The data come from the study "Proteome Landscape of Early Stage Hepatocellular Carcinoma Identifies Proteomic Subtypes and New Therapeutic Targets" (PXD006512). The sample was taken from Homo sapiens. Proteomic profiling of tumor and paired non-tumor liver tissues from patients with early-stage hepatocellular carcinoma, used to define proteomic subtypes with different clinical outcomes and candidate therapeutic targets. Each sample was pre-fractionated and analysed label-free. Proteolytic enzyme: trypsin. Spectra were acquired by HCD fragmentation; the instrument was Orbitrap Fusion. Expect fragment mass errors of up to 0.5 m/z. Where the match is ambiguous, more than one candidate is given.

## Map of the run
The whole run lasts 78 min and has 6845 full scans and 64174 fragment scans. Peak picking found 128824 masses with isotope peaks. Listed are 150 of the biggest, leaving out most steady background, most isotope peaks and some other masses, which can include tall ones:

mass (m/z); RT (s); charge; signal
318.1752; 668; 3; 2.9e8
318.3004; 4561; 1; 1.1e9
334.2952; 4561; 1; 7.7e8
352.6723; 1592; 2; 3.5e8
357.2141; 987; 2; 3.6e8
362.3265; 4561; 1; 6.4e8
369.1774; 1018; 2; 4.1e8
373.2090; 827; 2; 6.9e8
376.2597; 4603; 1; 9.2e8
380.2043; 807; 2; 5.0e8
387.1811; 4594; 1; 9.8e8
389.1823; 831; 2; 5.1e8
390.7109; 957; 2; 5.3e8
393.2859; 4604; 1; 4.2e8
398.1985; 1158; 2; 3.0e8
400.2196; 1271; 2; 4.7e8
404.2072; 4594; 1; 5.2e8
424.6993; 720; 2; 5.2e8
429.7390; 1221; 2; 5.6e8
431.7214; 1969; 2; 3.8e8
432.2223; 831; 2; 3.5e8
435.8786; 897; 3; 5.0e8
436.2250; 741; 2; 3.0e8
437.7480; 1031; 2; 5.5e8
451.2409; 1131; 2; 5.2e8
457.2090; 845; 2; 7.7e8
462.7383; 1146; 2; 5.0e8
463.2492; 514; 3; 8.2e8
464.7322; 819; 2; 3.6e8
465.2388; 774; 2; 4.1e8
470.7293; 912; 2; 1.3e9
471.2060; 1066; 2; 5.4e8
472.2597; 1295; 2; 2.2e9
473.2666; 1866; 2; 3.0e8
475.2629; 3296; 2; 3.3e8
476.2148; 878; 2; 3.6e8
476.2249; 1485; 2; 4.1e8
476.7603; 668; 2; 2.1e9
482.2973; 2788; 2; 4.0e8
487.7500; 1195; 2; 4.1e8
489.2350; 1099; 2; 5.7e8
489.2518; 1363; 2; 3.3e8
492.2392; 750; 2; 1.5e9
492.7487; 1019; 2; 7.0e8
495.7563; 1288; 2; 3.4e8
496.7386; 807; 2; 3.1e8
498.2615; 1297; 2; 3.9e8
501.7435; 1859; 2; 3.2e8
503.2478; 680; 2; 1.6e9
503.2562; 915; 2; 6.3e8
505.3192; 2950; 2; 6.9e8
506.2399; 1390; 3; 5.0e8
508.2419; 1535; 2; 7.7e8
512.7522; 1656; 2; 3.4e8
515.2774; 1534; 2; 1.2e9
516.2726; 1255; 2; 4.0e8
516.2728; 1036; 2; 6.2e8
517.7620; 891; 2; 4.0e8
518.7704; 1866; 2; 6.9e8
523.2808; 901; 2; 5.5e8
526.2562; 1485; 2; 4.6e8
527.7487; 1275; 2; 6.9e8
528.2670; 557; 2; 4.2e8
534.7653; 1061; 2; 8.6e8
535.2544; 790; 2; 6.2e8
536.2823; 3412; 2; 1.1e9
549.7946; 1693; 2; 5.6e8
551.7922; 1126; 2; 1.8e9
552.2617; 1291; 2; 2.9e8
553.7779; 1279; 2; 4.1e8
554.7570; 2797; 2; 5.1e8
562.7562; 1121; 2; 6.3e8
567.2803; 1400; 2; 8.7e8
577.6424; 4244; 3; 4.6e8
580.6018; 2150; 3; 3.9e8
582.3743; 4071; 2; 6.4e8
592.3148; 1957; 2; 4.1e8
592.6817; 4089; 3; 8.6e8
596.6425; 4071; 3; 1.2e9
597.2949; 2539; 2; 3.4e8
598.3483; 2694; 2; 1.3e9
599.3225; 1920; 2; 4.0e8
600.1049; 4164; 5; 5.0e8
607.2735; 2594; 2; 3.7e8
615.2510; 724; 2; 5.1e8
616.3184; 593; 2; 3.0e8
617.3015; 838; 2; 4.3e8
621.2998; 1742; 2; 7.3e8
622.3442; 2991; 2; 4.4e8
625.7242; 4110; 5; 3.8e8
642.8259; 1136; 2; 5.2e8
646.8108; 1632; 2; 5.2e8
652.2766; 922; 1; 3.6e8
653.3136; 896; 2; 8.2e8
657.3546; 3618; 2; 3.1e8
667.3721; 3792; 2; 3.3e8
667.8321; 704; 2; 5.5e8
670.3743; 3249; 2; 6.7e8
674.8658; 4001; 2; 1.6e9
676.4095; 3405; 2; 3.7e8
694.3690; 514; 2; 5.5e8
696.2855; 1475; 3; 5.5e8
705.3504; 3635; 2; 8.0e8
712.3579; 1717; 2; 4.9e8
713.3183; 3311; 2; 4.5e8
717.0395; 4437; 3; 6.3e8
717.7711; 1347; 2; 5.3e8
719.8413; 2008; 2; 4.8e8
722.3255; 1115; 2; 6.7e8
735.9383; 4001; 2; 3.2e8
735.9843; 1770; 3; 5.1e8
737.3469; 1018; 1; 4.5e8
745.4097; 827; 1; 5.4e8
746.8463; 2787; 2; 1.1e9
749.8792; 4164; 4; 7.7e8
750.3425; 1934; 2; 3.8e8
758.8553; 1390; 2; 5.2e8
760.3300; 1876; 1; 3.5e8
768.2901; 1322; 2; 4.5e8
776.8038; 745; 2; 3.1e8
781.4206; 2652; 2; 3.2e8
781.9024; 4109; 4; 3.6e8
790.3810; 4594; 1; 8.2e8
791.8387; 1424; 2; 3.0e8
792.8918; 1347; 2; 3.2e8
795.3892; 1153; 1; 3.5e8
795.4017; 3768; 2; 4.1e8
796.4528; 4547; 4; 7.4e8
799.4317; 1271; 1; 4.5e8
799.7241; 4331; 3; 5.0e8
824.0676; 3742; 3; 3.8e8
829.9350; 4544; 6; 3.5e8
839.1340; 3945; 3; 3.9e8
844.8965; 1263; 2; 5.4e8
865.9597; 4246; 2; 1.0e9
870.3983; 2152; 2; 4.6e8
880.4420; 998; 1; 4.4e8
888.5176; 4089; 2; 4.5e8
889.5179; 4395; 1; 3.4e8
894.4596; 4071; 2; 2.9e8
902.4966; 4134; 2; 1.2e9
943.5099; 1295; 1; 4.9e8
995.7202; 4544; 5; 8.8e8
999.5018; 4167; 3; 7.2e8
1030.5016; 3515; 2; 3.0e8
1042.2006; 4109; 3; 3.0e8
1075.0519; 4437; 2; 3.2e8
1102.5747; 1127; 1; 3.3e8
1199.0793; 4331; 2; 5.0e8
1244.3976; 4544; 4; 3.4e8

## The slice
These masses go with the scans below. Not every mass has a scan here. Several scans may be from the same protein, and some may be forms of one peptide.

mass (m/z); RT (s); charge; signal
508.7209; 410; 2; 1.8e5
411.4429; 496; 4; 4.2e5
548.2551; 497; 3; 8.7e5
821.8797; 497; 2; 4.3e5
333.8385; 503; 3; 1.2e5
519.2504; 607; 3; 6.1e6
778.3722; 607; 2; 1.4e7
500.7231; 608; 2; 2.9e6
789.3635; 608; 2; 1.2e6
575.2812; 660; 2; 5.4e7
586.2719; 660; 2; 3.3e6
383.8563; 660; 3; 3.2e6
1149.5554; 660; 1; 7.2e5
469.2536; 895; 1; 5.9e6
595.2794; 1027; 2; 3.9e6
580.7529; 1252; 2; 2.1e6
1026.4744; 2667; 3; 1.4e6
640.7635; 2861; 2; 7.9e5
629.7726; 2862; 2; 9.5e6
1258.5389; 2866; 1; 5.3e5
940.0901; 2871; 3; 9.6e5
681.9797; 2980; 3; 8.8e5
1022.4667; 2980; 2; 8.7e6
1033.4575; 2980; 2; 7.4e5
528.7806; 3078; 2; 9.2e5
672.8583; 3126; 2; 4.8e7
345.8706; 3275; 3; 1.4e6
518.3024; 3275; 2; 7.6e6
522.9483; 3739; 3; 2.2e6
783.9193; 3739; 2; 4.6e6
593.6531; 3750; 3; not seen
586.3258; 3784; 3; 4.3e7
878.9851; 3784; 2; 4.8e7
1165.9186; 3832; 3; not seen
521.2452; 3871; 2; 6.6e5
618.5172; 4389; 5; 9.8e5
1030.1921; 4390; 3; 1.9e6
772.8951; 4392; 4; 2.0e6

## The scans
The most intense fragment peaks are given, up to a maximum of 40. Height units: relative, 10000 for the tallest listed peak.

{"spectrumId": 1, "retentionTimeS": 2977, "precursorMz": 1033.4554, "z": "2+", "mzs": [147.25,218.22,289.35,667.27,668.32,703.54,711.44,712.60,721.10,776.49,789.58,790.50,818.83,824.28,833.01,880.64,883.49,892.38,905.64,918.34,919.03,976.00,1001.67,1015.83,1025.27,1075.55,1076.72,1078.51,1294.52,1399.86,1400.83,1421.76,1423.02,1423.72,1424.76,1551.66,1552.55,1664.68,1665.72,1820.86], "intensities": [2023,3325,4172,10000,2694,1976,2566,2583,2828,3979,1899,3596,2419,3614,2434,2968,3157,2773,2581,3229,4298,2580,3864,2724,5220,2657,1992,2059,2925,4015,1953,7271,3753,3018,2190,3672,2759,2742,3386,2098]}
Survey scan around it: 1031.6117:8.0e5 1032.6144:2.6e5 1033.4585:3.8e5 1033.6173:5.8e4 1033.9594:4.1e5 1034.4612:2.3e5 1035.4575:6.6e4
Ion assignments: y1 = 147.25, y2 = 218.22, y3 = 289.35, b6 = 667.27, b6 M+1 = 668.32, b8 = 892.38, y16^2+ = 918.34, y17^2+ = 976.00, b9 = 1078.51, b11 = 1294.52, y12 = 1399.86, y12 M+1 = 1400.83, b12 = 1423.72, b12 M+1 = 1424.76, b13 = 1551.66, b13 M+1 = 1552.55, b14 = 1664.68, b14 M+1 = 1665.72, a16 = 1820.86
Putative peptide: DDANNDPQWSEEQLIAAK, carrying a sodium ion in place of a proton (+21.982 Da) at an undetermined site - 90%
Source protein: Bifunctional phosphoribosylaminoimidazole carboxylase/phosphoribosylaminoimidazole succinocarboxamide synthetase (PAICS, P22234)

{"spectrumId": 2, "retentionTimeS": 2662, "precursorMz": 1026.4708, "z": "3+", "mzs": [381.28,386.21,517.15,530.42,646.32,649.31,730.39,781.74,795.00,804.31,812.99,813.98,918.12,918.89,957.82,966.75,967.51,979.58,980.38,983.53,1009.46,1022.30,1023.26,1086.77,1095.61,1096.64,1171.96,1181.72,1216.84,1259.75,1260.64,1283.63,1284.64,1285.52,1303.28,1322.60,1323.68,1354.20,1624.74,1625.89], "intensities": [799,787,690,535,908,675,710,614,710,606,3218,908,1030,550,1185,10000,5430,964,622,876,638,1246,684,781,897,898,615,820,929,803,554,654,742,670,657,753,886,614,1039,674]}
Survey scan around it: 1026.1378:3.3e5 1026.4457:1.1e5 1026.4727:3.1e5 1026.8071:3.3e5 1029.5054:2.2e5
Ion assignments: y4 = 530.42, b6 = 646.32, y13^2+ = 812.99, y15^2+ = 918.12, y16^2+ = 966.75, y26^3+ = 983.53, y17-H2O^2+ or y17-NH3^2+ = 1022.30, y18^2+ = 1095.61, b22^2+ = 1216.84, y22^2+ = 1259.75, y10 = 1283.63, y23^2+ = 1303.28, y13 = 1624.74, y13 M+1 = 1625.89
Putative peptide: ELQTSSAGLEEPPLPEDHQEEDDNLQR picked at isotope +1 - 90%
Source protein: Evolutionarily conserved signaling intermediate in Toll pathway, mitochondrial (ECSIT, Q9BQ95)

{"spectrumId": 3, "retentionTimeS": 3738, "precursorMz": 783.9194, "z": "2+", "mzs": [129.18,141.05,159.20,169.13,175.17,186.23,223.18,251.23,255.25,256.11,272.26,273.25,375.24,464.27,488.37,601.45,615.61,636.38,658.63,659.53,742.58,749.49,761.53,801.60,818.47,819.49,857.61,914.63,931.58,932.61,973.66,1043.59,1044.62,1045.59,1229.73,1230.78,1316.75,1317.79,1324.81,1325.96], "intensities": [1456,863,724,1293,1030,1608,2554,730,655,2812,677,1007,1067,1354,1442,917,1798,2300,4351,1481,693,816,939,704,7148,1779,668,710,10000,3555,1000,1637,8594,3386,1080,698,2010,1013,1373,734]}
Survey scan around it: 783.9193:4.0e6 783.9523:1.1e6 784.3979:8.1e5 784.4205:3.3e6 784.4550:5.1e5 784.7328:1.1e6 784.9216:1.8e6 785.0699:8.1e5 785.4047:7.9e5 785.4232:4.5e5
Ion assignments: y1 = 175.17, a2 = 223.18, b2 = 251.23, y3 = 375.24, y4 = 488.37, y5 = 601.45, y10^2+ = 615.61, b5 = 636.38, y6 or y11^2+ = 658.63, b6 = 749.49, y7-NH3 = 801.60, y7 = 818.47, y7 M+1 = 819.49, y8-NH3 = 914.63, y8 = 931.58, y8 M+1 = 932.61, y9 = 1044.62, y9 M+1 = 1045.59, y10 = 1229.73, y10 M+1 = 1230.78, y11 = 1316.75, y11 M+1 = 1317.79
Putative peptide: SYSK[+57.0215]LLC[+57.0215]GLLAER - 90%
Source protein: Macrophage migration inhibitory factor (MIF, P14174)

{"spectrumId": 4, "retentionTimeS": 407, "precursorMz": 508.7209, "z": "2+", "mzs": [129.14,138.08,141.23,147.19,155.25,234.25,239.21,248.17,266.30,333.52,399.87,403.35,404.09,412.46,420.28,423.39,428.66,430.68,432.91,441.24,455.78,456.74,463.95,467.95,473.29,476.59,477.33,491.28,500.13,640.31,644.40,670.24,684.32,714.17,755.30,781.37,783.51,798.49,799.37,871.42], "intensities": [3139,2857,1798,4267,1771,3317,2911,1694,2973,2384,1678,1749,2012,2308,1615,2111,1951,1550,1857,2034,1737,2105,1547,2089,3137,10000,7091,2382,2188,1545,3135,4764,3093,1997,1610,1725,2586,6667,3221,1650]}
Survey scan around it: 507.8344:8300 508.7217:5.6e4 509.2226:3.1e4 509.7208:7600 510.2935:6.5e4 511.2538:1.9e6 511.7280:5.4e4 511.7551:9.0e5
Ion assignments: y1-H2O = 129.14, y1 = 147.19, y2 = 234.25, y7^2+ = 399.87, y8^2+ = 473.29, y6 = 670.24, b6 = 684.32, b7 = 783.51, y7 = 798.49, y7 M+1 = 799.37
Putative peptide: AM[+15.9949]QDAEVSK and a sodium ion in place of a proton (+21.982 Da), position not fixed by the fragments - 90%
Source protein: Stress-70 protein, mitochondrial (HSPA9, P38646)

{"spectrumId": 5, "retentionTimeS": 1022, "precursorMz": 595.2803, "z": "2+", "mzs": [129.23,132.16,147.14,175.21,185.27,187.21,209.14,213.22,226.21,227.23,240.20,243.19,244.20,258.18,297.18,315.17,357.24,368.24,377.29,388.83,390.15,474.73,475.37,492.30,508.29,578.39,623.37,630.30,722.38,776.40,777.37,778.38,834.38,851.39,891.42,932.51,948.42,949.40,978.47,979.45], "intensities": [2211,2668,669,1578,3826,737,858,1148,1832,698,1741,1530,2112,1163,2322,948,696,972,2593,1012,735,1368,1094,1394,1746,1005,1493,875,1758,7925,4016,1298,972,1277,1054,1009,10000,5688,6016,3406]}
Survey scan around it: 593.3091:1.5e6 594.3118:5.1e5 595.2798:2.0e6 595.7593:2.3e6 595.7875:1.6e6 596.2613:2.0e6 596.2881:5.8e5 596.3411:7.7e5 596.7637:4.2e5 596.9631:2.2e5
Ion assignments: y1-H2O = 129.23, y1 = 147.14, b2-H2O = 240.20, y2-H2O = 244.20, b2 = 258.18, b3-H2O = 297.18, b3 = 315.17, y7^2+ = 388.83, y3 = 390.15, y7 = 776.40, y7 M+1 = 777.37, y9 = 932.51
Putative peptide: EQGVPSAMQDK - 99%
Source protein: 7-alpha-hydroxycholest-4-en-3-one 12-alpha-hydroxylase (CYP8B1, Q9UNU6)

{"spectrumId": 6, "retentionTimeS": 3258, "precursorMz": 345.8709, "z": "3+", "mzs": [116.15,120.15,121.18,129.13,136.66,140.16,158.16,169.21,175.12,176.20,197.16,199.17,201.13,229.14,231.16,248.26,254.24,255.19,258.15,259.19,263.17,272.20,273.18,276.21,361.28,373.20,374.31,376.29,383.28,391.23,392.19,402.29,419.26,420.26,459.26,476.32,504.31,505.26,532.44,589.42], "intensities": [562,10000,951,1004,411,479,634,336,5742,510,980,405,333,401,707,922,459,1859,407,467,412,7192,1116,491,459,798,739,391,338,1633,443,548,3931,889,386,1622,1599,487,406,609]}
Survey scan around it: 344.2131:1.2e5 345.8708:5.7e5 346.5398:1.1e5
Ion assignments: immonium F = 120.15, y2^2+ = 136.66, y1-NH3 = 158.16, y1 = 175.12, a2 = 248.26, y2-NH3 = 255.19, b2-NH3 = 259.19, y2 = 272.20, b2 = 276.21, b3-H2O = 373.20, b3 = 391.23, b3 M+1 = 392.19, y3-NH3 = 402.29, y3 = 419.26, y3 M+1 = 420.26, a4 = 476.32, b4 = 504.31, b4 M+1 = 505.26, y4 = 532.44
Putative peptide: KFDLLFPR - 99%
Source protein: 7-alpha-hydroxycholest-4-en-3-one 12-alpha-hydroxylase (CYP8B1, Q9UNU6)

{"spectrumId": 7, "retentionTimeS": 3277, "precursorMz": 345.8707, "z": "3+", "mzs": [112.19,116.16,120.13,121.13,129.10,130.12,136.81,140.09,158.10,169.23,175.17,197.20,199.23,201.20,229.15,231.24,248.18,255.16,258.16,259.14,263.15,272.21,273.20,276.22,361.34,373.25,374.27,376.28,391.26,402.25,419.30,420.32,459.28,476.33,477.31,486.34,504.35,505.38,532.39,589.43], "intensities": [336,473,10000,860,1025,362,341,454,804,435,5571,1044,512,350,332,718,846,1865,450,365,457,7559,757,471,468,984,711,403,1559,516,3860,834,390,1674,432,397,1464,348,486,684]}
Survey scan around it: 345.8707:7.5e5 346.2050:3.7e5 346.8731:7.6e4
Same precursor as scan 6 and at about the same time. Shared peaks include scan 6's b2, b3, b4, y1, y2, y3 and y4.
Ion assignments: immonium F = 120.13, y1-NH3 = 158.10, y1 = 175.17, a2 = 248.18, y2-NH3 = 255.16, y2 = 272.21, b2 = 276.22, b3-H2O = 373.25, b3 = 391.26, y3-NH3 = 402.25, y3 = 419.30, y3 M+1 = 420.32, b4-H2O = 486.34, b4 = 504.35, b4 M+1 = 505.38, y4 = 532.39
Putative peptide: KFDLLFPR - 99%
Source protein: 7-alpha-hydroxycholest-4-en-3-one 12-alpha-hydroxylase (CYP8B1, Q9UNU6)

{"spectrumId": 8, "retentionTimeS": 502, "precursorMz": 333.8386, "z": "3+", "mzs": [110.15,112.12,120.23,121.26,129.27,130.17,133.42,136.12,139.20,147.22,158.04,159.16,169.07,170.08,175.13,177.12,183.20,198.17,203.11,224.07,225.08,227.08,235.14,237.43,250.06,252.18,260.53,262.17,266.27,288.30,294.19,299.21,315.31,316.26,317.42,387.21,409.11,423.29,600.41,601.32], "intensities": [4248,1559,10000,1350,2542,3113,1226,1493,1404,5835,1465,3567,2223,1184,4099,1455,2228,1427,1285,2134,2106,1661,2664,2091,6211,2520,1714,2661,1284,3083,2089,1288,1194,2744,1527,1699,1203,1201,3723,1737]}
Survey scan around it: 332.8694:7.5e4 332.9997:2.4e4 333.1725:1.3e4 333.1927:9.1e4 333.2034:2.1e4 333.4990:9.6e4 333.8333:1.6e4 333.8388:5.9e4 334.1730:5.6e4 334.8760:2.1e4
Ion assignments: immonium H = 110.15, immonium F = 120.23, y1 = 147.22, y2 = 262.17, a2 = 266.27, b2 = 294.19, y3 = 409.11, b3 = 423.29
Putative peptide: RHEPAFDK - 99%
Source protein: Glycine N-methyltransferase (GNMT, Q14749)

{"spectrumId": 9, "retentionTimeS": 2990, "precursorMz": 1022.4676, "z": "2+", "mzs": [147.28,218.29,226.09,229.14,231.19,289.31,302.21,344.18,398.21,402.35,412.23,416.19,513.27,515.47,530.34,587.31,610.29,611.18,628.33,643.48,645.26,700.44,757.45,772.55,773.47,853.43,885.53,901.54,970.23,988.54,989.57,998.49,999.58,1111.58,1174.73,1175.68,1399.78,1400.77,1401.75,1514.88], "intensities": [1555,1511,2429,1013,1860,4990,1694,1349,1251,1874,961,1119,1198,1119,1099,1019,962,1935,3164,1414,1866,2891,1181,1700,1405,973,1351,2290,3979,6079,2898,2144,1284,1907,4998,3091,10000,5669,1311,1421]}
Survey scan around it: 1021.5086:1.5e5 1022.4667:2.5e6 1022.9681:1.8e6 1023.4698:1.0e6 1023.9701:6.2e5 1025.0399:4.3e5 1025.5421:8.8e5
Against scan 1, this peptide measures about 21.98 Da lighter. Recurring here: scan 1's y1, y2, y3 and y12. Shifted by that mass: scan 1's b6 to 645.26.
Ion assignments: y1 = 147.28, y2 = 218.29, b2 = 231.19, y3 = 289.31, b3 = 302.21, b4-H2O = 398.21, y4 = 402.35, b4 = 416.19, b5-NH3 = 513.27, y5 = 515.47, b5 = 530.34, b6-NH3 = 628.33, y6 = 643.48, b6 = 645.26, y12^2+ = 700.44, y7 = 772.55, b8-NH3 = 853.43, y8 = 901.54, y9 = 988.54, y9 M+1 = 989.57, y10 = 1174.73, y10 M+1 = 1175.68, y12 = 1399.78, y12 M+1 = 1400.77, y13 = 1514.88
Putative peptide: DDANNDPQWSEEQLIAAK - 99%
Source protein: Bifunctional phosphoribosylaminoimidazole carboxylase/phosphoribosylaminoimidazole succinocarboxamide synthetase (PAICS, P22234)

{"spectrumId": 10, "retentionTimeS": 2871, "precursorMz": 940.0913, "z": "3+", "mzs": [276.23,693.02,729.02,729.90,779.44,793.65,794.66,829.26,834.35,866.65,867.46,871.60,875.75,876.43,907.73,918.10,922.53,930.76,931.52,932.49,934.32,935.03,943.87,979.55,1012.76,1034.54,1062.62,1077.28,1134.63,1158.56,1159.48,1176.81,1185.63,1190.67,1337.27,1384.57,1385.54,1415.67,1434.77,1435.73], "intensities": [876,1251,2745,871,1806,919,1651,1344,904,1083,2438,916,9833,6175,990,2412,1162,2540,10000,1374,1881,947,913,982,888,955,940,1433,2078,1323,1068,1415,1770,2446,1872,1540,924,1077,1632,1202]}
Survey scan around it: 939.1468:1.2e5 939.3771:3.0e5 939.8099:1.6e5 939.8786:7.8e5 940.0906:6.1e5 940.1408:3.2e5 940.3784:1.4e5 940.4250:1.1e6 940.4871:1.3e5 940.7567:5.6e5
Ion assignments: y2 = 276.23, y11^2+ = 693.02, b7 = 779.44, b8 = 876.43, y7 = 932.49, parent-H2O^3+ = 934.32, b16-H2O^2+ = 935.03, b16^2+ = 943.87, b17^2+ = 1012.76, b9 = 1062.62, b18^2+ = 1077.28, y9 = 1158.56, y9 M+1 = 1159.48, b10 = 1190.67, y11 = 1384.57, y11 M+1 = 1385.54, b12 = 1434.77, b12 M+1 = 1435.73
Putative peptide: RPPEPTTPWQEDPEPEDENLYEK + a sodium ion in place of a proton (+21.982 Da) (site open) - 40%
Source protein: NADH dehydrogenase [ubiquinone] 1 beta subcomplex subunit 11, mitochondrial (NDUFB11, Q9NX14), if the peptide is right

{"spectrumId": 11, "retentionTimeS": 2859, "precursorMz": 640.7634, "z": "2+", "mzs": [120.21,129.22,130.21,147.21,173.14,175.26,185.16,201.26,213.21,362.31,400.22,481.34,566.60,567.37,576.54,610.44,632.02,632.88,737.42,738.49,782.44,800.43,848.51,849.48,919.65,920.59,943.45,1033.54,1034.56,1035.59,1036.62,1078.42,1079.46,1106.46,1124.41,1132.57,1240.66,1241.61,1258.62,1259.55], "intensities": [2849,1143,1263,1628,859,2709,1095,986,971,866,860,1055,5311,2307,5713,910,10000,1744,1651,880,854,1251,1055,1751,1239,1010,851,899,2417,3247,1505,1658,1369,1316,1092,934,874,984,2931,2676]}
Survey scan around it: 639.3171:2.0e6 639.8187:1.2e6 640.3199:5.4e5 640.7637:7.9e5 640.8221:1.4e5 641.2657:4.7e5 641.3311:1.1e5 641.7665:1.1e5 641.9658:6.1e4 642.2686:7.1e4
Ion assignments: immonium F = 120.21, a2 = 173.14, y1 = 175.26, b2 = 201.26, b4 = 481.34, y8^2+ = 576.54, b5 = 610.44, parent-H2O^2+ = 632.02, y5-H2O = 782.44, y5 = 800.43, b7 = 943.45, b8 = 1106.46
Putative peptide: EAEEEFWYR with a sodium ion in place of a proton (+21.982 Da) (unlocalised) - 90%
Source protein: NADH dehydrogenase [ubiquinone] 1 beta subcomplex subunit 9 (NDUFB9, Q9Y6M9)

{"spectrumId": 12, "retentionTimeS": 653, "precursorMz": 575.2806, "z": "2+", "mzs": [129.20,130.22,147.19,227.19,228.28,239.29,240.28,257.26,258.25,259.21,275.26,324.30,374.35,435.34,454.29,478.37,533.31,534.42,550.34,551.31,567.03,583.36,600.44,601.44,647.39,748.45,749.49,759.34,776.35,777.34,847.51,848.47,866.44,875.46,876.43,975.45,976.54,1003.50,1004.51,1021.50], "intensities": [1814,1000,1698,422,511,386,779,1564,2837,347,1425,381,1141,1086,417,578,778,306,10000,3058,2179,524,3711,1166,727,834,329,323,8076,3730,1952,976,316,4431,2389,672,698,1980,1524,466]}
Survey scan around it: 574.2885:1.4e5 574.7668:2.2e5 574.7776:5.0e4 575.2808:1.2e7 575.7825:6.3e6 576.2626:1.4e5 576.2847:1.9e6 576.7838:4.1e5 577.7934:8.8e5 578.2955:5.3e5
Ion assignments: a1 or y1-H2O = 129.20, y1 = 147.19, y2-H2O = 257.26, y2-NH3 = 258.25, y2 = 275.26, b5^2+ = 324.30, y3 = 374.35, b3 = 435.34, b4-NH3 = 533.31, b4-NH3 M+1 = 534.42, b4 = 550.34, b4 M+1 = 551.31, y5-NH3 = 583.36, y5 = 600.44, y5 M+1 = 601.44, b5 = 647.39, a6 = 748.45, b6-NH3 = 759.34, b6 = 776.35, b6 M+1 = 777.34, a7 = 847.51, b7 = 875.46, b7 M+1 = 876.43, y8-NH3 = 976.54, b8 = 1003.50, b8 M+1 = 1004.51
Putative peptide: RYDDPEVQK - 99%
Source protein: Stress-70 protein, mitochondrial (HSPA9, P38646)

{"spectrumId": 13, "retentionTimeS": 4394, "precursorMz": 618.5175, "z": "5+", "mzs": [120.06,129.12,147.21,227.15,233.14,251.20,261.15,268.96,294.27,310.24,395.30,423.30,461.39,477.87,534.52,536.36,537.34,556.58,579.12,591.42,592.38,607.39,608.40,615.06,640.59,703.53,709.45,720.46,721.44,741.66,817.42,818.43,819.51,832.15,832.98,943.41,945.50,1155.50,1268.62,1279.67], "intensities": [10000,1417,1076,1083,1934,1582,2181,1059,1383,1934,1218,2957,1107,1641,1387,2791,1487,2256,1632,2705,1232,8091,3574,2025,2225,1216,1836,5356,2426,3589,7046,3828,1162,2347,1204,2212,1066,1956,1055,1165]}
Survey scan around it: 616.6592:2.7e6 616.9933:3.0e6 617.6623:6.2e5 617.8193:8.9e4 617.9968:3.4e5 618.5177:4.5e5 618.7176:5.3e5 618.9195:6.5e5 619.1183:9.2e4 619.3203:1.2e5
Ion assignments: immonium F = 120.06, y1-H2O = 129.12, y1 = 147.21, b5^2+ = 268.96, y2 = 294.27, b3 = 310.24, a4 = 395.30, b4 = 423.30, y8^2+ = 477.87, y9^2+ = 534.52, b5 = 536.36, y5 = 591.42, y5 M+1 = 592.38, b6 = 607.39, b6 M+1 = 608.40, parent-H2O^5+ = 615.06, y11^2+ = 640.59, y18^3+ = 709.45, y6 or b7 = 720.46, y19^3+ = 741.66, y7 = 817.42, y7 M+1 = 818.43, y14^2+ = 832.15, y11 = 1279.67
Putative peptide: HGDILALFPYLSVHMDPDIHPEPTVFK - 99%
Source protein: 7-alpha-hydroxycholest-4-en-3-one 12-alpha-hydroxylase (CYP8B1, Q9UNU6)

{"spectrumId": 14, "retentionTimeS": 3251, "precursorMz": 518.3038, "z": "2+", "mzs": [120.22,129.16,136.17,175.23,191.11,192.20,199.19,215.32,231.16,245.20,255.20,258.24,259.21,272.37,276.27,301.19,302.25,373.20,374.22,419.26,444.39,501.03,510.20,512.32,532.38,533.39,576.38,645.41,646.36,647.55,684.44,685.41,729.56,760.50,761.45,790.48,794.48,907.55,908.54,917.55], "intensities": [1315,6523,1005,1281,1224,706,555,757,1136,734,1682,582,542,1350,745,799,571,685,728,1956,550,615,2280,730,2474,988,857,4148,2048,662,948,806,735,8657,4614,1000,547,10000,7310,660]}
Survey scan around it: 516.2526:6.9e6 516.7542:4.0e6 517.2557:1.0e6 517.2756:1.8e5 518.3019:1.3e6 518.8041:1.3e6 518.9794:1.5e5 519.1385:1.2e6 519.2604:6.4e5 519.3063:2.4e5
Same neutral mass as scan 6, at another charge and at about the same time. Shared peaks include scan 6's b2, y1, y2, y3 and y4.
Ion assignments: immonium F = 120.22, y1 = 175.23, y2-NH3 = 255.20, b2-H2O = 258.24, y2 = 272.37, b2 = 276.27, b3-H2O = 373.20, b3-NH3 = 374.22, y3 = 419.26, y4 = 532.38, y4 M+1 = 533.39, y5 = 645.41, y5 M+1 = 646.36, y6 = 760.50, y6 M+1 = 761.45, y7 = 907.55, y7 M+1 = 908.54
Putative peptide: KFDLLFPR - 99%
Source protein: 7-alpha-hydroxycholest-4-en-3-one 12-alpha-hydroxylase (CYP8B1, Q9UNU6)

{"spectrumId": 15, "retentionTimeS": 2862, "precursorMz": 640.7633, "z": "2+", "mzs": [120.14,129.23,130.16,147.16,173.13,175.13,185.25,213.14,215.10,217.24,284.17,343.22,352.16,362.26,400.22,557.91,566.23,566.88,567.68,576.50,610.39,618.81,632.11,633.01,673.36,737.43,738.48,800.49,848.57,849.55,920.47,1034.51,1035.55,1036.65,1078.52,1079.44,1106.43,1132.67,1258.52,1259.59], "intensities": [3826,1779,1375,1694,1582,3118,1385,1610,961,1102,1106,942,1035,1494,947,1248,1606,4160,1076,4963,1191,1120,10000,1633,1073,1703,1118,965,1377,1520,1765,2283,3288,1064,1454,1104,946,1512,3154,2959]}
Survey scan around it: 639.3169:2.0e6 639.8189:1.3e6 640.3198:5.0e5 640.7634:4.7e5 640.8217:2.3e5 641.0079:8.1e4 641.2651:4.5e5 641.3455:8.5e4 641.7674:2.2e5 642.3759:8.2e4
Same precursor as scan 11 and at about the same time. Recurring here: that scan's b5, b8, y1, y5 and y8^2+.
Ion assignments: immonium F = 120.14, a2 = 173.13, y1 = 175.13, b3 = 352.16, y8^2+ = 576.50, b5 = 610.39, parent-H2O^2+ = 632.11, y5 = 800.49, b8 = 1106.43
Putative peptide: EAEEEFWYR + a sodium ion in place of a proton (+21.982 Da) (site open) - 90%
Source protein: NADH dehydrogenase [ubiquinone] 1 beta subcomplex subunit 9 (NDUFB9, Q9Y6M9)

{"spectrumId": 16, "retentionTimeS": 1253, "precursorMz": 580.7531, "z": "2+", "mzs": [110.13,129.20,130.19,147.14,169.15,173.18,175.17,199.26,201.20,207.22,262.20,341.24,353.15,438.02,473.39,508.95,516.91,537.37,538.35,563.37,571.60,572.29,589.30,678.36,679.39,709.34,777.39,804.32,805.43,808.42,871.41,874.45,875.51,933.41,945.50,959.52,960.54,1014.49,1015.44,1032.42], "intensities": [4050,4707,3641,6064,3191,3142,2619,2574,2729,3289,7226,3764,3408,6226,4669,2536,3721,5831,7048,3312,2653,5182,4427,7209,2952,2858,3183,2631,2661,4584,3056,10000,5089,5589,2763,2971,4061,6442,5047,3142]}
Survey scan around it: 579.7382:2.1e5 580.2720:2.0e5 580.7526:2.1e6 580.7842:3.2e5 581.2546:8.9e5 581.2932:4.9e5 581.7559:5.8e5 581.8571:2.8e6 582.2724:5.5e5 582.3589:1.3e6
Ion assignments: immonium H = 110.13, y1-H2O = 129.20, y1 = 147.14, y2 = 262.20, b4 = 353.15, y7^2+ = 473.39, y8^2+ = 508.95, y9^2+ = 537.37, parent-H2O^2+ = 571.60, b6 = 589.30, y5 = 709.34, y6 = 808.42, y7 = 945.50, b9 = 1014.49, b9 M+1 = 1015.44
Putative peptide: SGAHVDFYDK plus a sodium ion in place of a proton (+21.982 Da), site not determined - 90%
Source protein: Sepiapterin reductase (SPR, P35270)

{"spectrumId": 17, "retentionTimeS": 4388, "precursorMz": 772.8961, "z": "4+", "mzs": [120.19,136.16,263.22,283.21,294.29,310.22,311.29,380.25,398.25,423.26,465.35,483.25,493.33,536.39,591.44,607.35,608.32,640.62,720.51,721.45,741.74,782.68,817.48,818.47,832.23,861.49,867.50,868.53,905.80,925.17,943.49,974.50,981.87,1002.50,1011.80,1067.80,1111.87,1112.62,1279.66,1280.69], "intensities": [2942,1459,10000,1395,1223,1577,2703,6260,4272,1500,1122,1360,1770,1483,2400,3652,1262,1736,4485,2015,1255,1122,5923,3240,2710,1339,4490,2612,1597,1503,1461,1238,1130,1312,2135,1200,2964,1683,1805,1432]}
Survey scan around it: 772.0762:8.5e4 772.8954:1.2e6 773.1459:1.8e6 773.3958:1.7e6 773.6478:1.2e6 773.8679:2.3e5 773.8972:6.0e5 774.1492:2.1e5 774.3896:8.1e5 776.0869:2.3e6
The same neutral mass as scan 13, in a different charge state and at about the same time. Shared peaks include that scan's b6, y2, y5, y7, y11, y11^2+, y14^2+ and y19^3+.
Ion assignments: immonium F = 120.19, immonium Y = 136.16, y2 = 294.29, b3 = 310.22, b4 = 423.26, b5 = 536.39, y5 = 591.44, b6 = 607.35, b6 M+1 = 608.32, y11^2+ = 640.62, y6 or b7 = 720.51, y19^3+ = 741.74, b14^2+ = 782.68, y7 = 817.48, y7 M+1 = 818.47, y14^2+ = 832.23, b8 = 867.50, b8 M+1 = 868.53, b16^2+ = 905.80, y16^2+ = 925.17, y17^2+ or b26^3+ = 981.87, b18-H2O^2+ = 1002.50, b18^2+ = 1011.80, y9 = 1067.80, y19^2+ = 1111.87, y11 = 1279.66, y11 M+1 = 1280.69
Putative peptide: HGDILALFPYLSVHMDPDIHPEPTVFK - 99%
Source protein: 7-alpha-hydroxycholest-4-en-3-one 12-alpha-hydroxylase (CYP8B1, Q9UNU6)

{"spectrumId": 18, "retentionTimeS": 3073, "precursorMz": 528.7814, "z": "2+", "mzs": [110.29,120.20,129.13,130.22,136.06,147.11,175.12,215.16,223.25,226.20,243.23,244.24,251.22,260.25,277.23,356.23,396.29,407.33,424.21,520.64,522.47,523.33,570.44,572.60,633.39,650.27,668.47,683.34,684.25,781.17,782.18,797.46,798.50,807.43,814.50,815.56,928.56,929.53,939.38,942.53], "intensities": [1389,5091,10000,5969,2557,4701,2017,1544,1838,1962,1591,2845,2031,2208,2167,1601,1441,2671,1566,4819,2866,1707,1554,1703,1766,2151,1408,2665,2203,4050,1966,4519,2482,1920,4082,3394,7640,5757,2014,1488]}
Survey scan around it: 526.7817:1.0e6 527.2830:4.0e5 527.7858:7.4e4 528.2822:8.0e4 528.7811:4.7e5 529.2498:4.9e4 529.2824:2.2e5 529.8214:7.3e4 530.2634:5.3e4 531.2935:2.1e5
Ion assignments: immonium F = 120.20, y1-H2O = 129.13, y1 = 147.11, a2 = 215.16, b2-NH3 = 226.20, b2 = 243.23, y2 = 260.25, b3-H2O = 356.23, y3 = 407.33, parent-NH3^2+ = 520.64, b5-NH3 = 633.39, b5 = 650.27, y5 = 683.34, b6 = 797.46, b6 M+1 = 798.50, y6 = 814.50, y7 = 928.56, y7 M+1 = 929.53
Putative peptide: KNMFEFLK - 99%
Source protein: 7-alpha-hydroxycholest-4-en-3-one 12-alpha-hydroxylase (CYP8B1, Q9UNU6)

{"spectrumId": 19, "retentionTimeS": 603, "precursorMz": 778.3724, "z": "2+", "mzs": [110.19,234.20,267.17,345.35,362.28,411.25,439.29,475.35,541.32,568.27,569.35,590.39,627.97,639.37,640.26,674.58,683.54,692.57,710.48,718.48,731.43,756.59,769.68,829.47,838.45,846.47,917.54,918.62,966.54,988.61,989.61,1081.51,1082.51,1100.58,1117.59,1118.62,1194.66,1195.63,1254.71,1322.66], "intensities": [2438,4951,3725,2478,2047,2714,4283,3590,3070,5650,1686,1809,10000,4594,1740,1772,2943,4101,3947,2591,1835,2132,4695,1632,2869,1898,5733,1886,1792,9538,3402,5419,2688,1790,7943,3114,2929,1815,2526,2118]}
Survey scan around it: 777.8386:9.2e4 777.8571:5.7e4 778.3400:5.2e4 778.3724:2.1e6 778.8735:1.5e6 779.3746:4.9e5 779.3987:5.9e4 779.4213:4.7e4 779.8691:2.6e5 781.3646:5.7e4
Ion assignments: immonium H = 110.19, y2 = 234.20, y3-NH3 = 345.35, y3 = 362.28, a4 = 411.25, b4 = 439.29, y4 = 475.35, b10^2+ = 541.32, b5 = 568.27, b5 M+1 = 569.35, y5 = 590.39, y11^2+ = 627.97, b6 = 639.37, b6 M+1 = 640.26, y12-H2O^2+ = 683.54, y12^2+ = 692.57, b7 = 710.48, y6 = 718.48, parent-H2O^2+ = 769.68, y7-NH3 = 829.47, b8 = 838.45, y7 = 846.47, y8 = 917.54, y8 M+1 = 918.62, b9 = 966.54, y9 = 988.61, y9 M+1 = 989.61, b10 = 1081.51, b10 M+1 = 1082.51, y10-NH3 = 1100.58, y10 = 1117.59, y10 M+1 = 1118.62, b11 = 1194.66, b11 M+1 = 1195.63, y11 = 1254.71, b12 = 1322.66
Putative peptide: TAEHEAAQQDLQSK - 99%
Source protein: Kinectin (KTN1, Q86UP2)

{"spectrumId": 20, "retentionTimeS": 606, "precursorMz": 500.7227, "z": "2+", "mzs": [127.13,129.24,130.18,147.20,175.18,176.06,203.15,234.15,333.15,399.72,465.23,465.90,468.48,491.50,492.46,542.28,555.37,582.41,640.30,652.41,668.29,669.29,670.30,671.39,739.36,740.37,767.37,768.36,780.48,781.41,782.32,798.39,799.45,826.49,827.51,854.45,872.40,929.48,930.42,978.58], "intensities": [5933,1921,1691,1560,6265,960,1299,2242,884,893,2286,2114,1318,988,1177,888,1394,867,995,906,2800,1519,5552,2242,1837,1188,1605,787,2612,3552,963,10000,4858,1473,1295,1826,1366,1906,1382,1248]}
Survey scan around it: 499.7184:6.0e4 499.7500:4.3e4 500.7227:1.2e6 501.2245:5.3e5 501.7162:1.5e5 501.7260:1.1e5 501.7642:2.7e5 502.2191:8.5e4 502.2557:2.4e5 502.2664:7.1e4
Relative to scan 4, the neutral mass is about 16.00 Da lighter. Recurring here: that scan's y1, y2, y6, y7 and y7^2+. Shifted by that mass, divided by the ion's charge: scan 4's b6 to 668.29, b7 to 767.37, y8^2+ to 465.23.
Ion assignments: y1-H2O = 129.24, y1 = 147.20, a2 = 175.18, b2 = 203.15, y2 = 234.15, y3 = 333.15, y7^2+ = 399.72, y8^2+ = 465.23, y5 = 555.37, a6 = 640.30, b6 = 668.29, b6 M+1 = 669.29, y6 = 670.30, y6 M+1 = 671.39, a7 = 739.36, b7 = 767.37, b7 M+1 = 768.36, y7-NH3 = 781.41, y7-NH3 M+1 = 782.32, y7 = 798.39, y7 M+1 = 799.45, b8 = 854.45, y8 = 929.48, y8 M+1 = 930.42
Putative peptide: AMQDAEVSK and a sodium ion in place of a proton (+21.982 Da), position not fixed by the fragments - 90%
Source protein: Stress-70 protein, mitochondrial (HSPA9, P38646)

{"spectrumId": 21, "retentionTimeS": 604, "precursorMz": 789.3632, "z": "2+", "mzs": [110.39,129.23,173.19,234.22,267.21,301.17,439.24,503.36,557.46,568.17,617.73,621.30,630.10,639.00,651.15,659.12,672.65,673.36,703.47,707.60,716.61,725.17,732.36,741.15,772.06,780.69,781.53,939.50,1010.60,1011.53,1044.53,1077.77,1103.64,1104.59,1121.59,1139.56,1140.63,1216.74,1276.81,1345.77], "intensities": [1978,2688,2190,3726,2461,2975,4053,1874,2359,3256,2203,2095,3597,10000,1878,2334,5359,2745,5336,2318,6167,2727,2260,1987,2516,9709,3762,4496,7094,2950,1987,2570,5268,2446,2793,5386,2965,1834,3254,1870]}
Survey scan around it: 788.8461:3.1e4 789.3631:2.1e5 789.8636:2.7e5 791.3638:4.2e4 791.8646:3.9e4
Relative to scan 19, the neutral mass is about 21.98 Da heavier. Shared peaks include scan 19's b4, b5 and y2. Shifted by that mass: that scan's b10 to 1103.64, b11 to 1216.74, y8 to 939.50, y9 to 1010.60, y10 to 1139.56.
Ion assignments: immonium H = 110.39, y1-H2O = 129.23, b2 = 173.19, y2 = 234.22, b4 = 439.24, b5 = 568.17, b6-H2O = 621.30, y11^2+ = 639.00, y12^2+ = 703.47, b13^2+ = 716.61, parent-H2O^2+ = 780.69, y8 = 939.50, y9 = 1010.60, y9 M+1 = 1011.53, b10 = 1103.64, b10 M+1 = 1104.59, y10-H2O = 1121.59, y10 = 1139.56, y10 M+1 = 1140.63, b11 = 1216.74, y11 = 1276.81
Putative peptide: TAEHEAAQQDLQSK, carrying a sodium ion in place of a proton (+21.982 Da) at an undetermined site - 90%
Source protein: Kinectin (KTN1, Q86UP2)

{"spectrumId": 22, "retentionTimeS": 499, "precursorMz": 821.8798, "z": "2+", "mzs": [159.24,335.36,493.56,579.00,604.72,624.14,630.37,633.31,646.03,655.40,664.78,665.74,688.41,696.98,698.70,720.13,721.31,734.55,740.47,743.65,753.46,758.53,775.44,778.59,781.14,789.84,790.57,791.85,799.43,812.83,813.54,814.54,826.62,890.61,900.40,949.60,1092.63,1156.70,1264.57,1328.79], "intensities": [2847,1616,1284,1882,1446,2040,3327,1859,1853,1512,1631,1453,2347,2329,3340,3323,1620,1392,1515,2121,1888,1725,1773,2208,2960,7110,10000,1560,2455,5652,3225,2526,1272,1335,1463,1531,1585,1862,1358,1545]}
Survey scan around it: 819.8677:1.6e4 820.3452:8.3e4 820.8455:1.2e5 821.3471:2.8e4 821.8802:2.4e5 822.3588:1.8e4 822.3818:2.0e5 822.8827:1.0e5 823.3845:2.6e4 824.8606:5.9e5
Ion assignments: a2 = 159.24, y3 = 335.36, y5 = 493.56, y10^2+ = 579.00, y6 = 630.37, y12^2+ = 664.78, b13^2+ = 698.70, y13-H2O^2+ = 720.13, y7 = 743.65, b7 = 753.46, y14^2+ = 778.59, parent-H2O^2+ = 812.83, y8 = 890.61, b8 = 900.40, y10 = 1156.70, y12 = 1328.79
Putative peptide: SVQGDHEM[+15.9949]IHSASTK - 99%
Source protein: 7-alpha-hydroxycholest-4-en-3-one 12-alpha-hydroxylase (CYP8B1, Q9UNU6)

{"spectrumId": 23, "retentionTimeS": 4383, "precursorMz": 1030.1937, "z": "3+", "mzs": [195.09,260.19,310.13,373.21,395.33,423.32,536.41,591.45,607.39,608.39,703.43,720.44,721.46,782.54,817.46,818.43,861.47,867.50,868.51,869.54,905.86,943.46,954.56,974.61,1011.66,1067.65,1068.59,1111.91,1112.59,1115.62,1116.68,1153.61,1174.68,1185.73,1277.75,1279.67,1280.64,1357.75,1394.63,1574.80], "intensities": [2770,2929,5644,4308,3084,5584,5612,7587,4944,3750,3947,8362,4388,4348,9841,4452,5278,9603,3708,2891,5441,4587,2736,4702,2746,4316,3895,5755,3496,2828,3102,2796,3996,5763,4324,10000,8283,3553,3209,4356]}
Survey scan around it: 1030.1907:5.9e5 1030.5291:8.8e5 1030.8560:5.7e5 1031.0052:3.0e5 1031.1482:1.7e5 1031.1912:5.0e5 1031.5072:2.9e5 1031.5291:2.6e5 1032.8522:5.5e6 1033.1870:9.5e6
Same neutral mass as scan 17, at another charge and at about the same time. Shared peaks include that scan's b14^2+, b16^2+, b18^2+, y5, y7, y9, y11 and y19^2+.
Ion assignments: b2 = 195.09, b3 = 310.13, b4 = 423.32, b5 = 536.41, y5 = 591.45, b6 = 607.39, y6 or b7 = 720.44, b14^2+ = 782.54, y7 = 817.46, y7 M+1 = 818.43, b8 = 867.50, b8 M+1 = 868.51, b16^2+ = 905.86, y8 = 954.56, b18^2+ = 1011.66, y9 = 1067.65, y19^2+ = 1111.91, y11 = 1279.67, y11 M+1 = 1280.64, y12 = 1394.63
Putative peptide: HGDILALFPYLSVHMDPDIHPEPTVFK - 98%
Source protein: 7-alpha-hydroxycholest-4-en-3-one 12-alpha-hydroxylase (CYP8B1, Q9UNU6)

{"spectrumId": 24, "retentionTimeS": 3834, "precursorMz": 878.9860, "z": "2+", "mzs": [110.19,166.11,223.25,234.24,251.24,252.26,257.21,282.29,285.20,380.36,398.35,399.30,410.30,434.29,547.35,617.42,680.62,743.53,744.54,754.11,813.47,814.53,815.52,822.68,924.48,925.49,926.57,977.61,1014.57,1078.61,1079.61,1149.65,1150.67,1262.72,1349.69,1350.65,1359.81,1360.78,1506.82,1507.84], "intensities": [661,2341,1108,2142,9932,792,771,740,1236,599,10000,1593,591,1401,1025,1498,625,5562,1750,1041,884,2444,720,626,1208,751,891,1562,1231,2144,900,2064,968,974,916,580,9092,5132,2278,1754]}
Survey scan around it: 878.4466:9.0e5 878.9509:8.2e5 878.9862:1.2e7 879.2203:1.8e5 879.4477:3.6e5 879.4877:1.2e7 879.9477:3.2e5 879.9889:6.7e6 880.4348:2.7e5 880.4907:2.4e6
Ion assignments: immonium H = 110.19, a2 = 223.25, b2 = 251.24, b3-H2O = 380.36, b3 = 398.35, b3 M+1 = 399.30, y4 = 434.29, y5 = 547.35, y13^2+ = 680.62, y7 = 743.53, y7 M+1 = 744.54, y14^2+ = 754.11, y15-H2O^2+ = 813.47, y8 = 814.53, y8 M+1 = 815.52, y15^2+ = 822.68, b8-NH3 = 926.57, y9 = 977.61, b9 = 1014.57, y10 = 1078.61, y10 M+1 = 1079.61, y11 = 1149.65, y11 M+1 = 1150.67, y12 = 1262.72, y13 = 1359.81, y13 M+1 = 1360.78, y14 = 1506.82, y14 M+1 = 1507.84
Putative peptide: IHFPLATYAPVISAEK - 99%
Source protein: Tubulin alpha-1A chain (TUBA1A, Q71U36) (or a close relative)

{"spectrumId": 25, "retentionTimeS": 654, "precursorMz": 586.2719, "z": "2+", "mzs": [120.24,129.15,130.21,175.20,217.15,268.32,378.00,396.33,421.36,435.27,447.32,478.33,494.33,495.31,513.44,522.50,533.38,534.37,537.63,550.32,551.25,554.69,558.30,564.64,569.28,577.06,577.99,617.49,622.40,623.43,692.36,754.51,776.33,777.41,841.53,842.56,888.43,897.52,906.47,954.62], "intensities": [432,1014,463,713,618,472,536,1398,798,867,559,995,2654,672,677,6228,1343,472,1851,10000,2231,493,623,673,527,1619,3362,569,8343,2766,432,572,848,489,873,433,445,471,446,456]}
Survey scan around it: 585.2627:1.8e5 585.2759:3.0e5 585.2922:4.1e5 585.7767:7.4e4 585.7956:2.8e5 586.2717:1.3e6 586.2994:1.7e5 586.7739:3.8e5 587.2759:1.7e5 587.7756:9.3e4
Ion assignments: none made
Putative peptide: no confident match

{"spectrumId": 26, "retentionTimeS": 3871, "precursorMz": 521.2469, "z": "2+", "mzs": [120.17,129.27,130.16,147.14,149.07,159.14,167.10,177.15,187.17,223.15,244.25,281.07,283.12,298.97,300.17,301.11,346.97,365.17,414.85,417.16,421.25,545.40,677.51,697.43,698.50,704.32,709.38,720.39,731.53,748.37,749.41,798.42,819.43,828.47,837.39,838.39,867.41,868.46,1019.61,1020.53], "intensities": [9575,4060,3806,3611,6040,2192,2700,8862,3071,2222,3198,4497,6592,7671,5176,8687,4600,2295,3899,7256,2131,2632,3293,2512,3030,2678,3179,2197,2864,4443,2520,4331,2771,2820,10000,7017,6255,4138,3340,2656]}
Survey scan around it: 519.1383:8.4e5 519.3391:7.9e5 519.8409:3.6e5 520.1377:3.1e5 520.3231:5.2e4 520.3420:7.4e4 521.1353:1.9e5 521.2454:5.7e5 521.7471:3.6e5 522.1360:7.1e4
Ion assignments: immonium F = 120.17, y1 = 147.14, y3 = 365.17, b5 = 677.51, a6 = 720.39, b6-NH3 = 731.53, b6 = 748.37, b6 M+1 = 749.41
Putative peptide: QC[+57.0215]LQFAM[+15.9949]K - 40% or AC[+57.0215]LGLYC[+57.0215]GK - 10%
Another sequence also explains some of the peaks.
Source protein: Methyl-CpG-binding domain protein 1 (MBD1, Q9UIS9), if the peptide is right

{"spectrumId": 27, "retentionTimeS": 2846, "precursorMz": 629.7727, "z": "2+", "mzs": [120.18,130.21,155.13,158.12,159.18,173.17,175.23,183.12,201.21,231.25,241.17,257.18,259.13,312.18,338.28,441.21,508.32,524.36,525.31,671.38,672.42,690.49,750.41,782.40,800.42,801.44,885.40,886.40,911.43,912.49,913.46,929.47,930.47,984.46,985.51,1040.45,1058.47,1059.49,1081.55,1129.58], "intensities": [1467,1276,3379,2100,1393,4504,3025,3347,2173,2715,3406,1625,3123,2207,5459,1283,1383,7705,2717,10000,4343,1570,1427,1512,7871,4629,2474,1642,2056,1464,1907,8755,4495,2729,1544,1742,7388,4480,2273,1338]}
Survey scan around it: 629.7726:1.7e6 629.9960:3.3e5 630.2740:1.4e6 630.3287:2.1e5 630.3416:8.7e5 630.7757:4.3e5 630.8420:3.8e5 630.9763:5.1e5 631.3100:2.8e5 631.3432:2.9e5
Against scan 11, this peptide measures about 21.98 Da lighter. Shared peaks include that scan's b2, y1 and y5.
Ion assignments: immonium F = 120.18, y1-NH3 = 158.12, immonium W = 159.18, a2 = 173.17, y1 = 175.23, b2-H2O = 183.12, b2 = 201.21, b3-H2O = 312.18, y2 = 338.28, b4-H2O = 441.21, y3 = 524.36, y3 M+1 = 525.31, y4 = 671.38, y4 M+1 = 672.42, y5-H2O = 782.40, y5 = 800.42, y5 M+1 = 801.44, y6-H2O = 911.43, y6 = 929.47, y6 M+1 = 930.47, y7-H2O = 1040.45, y7 = 1058.47, y7 M+1 = 1059.49, y8 = 1129.58
Putative peptide: EAEEEFWYR - 99%
Source protein: NADH dehydrogenase [ubiquinone] 1 beta subcomplex subunit 9 (NDUFB9, Q9Y6M9)

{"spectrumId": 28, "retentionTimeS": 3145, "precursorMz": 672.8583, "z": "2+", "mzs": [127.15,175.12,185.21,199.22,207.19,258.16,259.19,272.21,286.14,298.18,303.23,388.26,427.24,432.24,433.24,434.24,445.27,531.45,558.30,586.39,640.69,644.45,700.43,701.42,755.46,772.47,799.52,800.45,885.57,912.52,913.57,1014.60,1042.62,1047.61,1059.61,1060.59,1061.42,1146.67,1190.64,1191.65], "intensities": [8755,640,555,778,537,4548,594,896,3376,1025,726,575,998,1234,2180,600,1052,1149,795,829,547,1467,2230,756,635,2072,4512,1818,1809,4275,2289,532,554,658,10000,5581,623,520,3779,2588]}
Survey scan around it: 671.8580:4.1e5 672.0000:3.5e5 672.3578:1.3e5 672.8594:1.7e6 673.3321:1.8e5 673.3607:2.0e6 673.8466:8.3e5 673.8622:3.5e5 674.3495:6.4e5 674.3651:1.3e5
Ion assignments: y1 = 175.12, a2 = 258.16, y2 = 272.21, b2 = 286.14, b3 = 433.24, b3 M+1 = 434.24, y5 = 586.39, y6 = 700.43, y6 M+1 = 701.42, y7 = 799.52, y7 M+1 = 800.45, y8 = 912.52, y8 M+1 = 913.57, y9-NH3 = 1042.62, y9 = 1059.61, y9 M+1 = 1060.59
Putative peptide: PM[+57.0215]FIVNTNVPR - 60%
Source protein: Macrophage migration inhibitory factor (MIF, P14174), if the peptide is right

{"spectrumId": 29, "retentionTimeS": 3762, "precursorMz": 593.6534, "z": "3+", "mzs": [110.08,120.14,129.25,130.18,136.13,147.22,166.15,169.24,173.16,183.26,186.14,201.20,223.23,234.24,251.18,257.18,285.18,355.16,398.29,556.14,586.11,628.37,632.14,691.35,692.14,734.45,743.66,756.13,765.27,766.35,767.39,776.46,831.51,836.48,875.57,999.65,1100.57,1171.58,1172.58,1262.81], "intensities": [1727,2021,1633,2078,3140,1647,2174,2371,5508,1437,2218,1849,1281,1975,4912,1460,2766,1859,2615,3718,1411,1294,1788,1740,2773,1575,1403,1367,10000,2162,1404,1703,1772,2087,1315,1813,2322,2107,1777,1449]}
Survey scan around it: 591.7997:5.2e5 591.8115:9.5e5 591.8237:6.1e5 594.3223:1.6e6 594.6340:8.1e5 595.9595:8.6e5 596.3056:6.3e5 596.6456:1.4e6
Relative to scan 24, this peptide measures about 21.98 Da heavier. The peaks in common include that scan's b2 and b3. Shifted by that mass, divided by the ion's charge: scan 24's y8 to 836.48, y9 to 999.65, y10 to 1100.57, y11 to 1171.58, y13^2+ to 691.35.
Ion assignments: immonium H = 110.08, immonium F = 120.14, y1-NH3 = 130.18, immonium Y = 136.13, y1 = 147.22, a2 = 223.23, b2 = 251.18, y5^2+ = 285.18, b3 = 398.29, y15^3+ or b10^2+ = 556.14, y13^2+ = 691.35, y14-H2O^2+ = 756.13, y14^2+ or y7 = 765.27, y8 = 836.48, y9 = 999.65, y10 = 1100.57, y11 = 1171.58, y11 M+1 = 1172.58
Putative peptide: IHFPLATYAPVISAEK, carrying a sodium ion in place of a proton (+21.982 Da) at an undetermined site - 90%
Source protein: Tubulin alpha-1A chain (TUBA1A, Q71U36) (or a close relative)

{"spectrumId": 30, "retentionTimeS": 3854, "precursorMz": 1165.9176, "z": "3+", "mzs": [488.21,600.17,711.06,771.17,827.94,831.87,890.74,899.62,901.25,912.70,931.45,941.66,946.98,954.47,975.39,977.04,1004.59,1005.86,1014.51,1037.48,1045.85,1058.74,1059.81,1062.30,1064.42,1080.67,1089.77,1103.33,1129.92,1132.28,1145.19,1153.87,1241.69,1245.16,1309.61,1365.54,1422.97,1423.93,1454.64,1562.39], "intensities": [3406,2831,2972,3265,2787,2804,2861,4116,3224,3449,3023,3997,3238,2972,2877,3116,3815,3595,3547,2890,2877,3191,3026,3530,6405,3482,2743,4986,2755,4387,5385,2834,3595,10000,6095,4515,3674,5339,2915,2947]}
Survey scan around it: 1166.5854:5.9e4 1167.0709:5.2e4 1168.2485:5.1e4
Ion assignments: none made
Putative peptide: no confident match

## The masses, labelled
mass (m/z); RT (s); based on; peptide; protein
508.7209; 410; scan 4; AM[+15.9949]QDAEVSK plus a sodium ion in place of a proton (+21.982 Da), site not determined; HSPA9
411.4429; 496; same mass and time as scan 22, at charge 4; SVQGDHEM[+15.9949]IHSASTK; CYP8B1
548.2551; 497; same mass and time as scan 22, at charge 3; SVQGDHEM[+15.9949]IHSASTK; CYP8B1
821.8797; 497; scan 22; SVQGDHEM[+15.9949]IHSASTK; CYP8B1
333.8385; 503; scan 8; RHEPAFDK; GNMT
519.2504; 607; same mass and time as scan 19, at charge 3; TAEHEAAQQDLQSK; KTN1
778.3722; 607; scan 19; TAEHEAAQQDLQSK; KTN1
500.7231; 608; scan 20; AMQDAEVSK + a sodium ion in place of a proton (+21.982 Da) (site open); HSPA9
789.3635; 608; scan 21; TAEHEAAQQDLQSK, carrying a sodium ion in place of a proton (+21.982 Da) at an undetermined site; KTN1
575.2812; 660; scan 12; RYDDPEVQK; HSPA9
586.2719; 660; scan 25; unassigned; -
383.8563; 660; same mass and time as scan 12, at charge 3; RYDDPEVQK; HSPA9
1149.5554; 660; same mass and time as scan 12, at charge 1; RYDDPEVQK; HSPA9
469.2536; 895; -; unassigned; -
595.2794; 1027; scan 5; EQGVPSAMQDK; CYP8B1
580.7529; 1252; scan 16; SGAHVDFYDK with a sodium ion in place of a proton (+21.982 Da) (unlocalised); SPR
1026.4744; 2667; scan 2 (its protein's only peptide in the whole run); ELQTSSAGLEEPPLPEDHQEEDDNLQR picked at isotope +1; ECSIT (rests on one peptide)
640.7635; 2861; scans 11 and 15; EAEEEFWYR and a sodium ion in place of a proton (+21.982 Da), position not fixed by the fragments; NDUFB9
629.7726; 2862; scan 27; EAEEEFWYR; NDUFB9
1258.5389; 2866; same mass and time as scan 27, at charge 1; EAEEEFWYR; NDUFB9
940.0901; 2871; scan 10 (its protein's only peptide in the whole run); RPPEPTTPWQEDPEPEDENLYEK, carrying a sodium ion in place of a proton (+21.982 Da) at an undetermined site (only a guess); NDUFB11, if the peptide is right (rests on one peptide)
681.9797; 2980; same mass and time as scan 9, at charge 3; DDANNDPQWSEEQLIAAK; PAICS
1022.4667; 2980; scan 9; DDANNDPQWSEEQLIAAK; PAICS
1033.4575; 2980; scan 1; DDANNDPQWSEEQLIAAK and a sodium ion in place of a proton (+21.982 Da), position not fixed by the fragments; PAICS
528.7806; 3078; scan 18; KNMFEFLK; CYP8B1
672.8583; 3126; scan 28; PM[+57.0215]FIVNTNVPR (uncertain); MIF, if the peptide is right
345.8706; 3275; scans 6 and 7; KFDLLFPR; CYP8B1
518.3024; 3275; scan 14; KFDLLFPR; CYP8B1
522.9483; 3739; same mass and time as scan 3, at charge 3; SYSK[+57.0215]LLC[+57.0215]GLLAER; MIF
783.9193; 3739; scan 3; SYSK[+57.0215]LLC[+57.0215]GLLAER; MIF
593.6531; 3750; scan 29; IHFPLATYAPVISAEK with a sodium ion in place of a proton (+21.982 Da); the site is not settled; TUBA1A (or a close relative)
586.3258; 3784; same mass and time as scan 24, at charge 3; IHFPLATYAPVISAEK; TUBA1A (or a close relative)
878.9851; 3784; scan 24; IHFPLATYAPVISAEK; TUBA1A (or a close relative)
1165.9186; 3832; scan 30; unassigned; -
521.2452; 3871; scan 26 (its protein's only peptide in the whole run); QC[+57.0215]LQFAM[+15.9949]K (only a guess); MBD1, if the peptide is right (rests on one peptide)
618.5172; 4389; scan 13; HGDILALFPYLSVHMDPDIHPEPTVFK; CYP8B1
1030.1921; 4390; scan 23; HGDILALFPYLSVHMDPDIHPEPTVFK; CYP8B1
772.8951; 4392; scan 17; HGDILALFPYLSVHMDPDIHPEPTVFK; CYP8B1

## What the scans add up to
- Scans 4, 12 and 20: 2 peptides of Stress-70 protein, mitochondrial (HSPA9, P38646). These scans cover residues 127-135 and 369-377 of its 679 residues.
- Scans 5, 6, 7, 13, 14, 17, 18, 22 and 23: 5 peptides of 7-alpha-hydroxycholest-4-en-3-one 12-alpha-hydroxylase (CYP8B1, Q9UNU6). These scans cover residues 51-58, 115-129, 208-215, 264-274 and 378-404 of its 501 residues.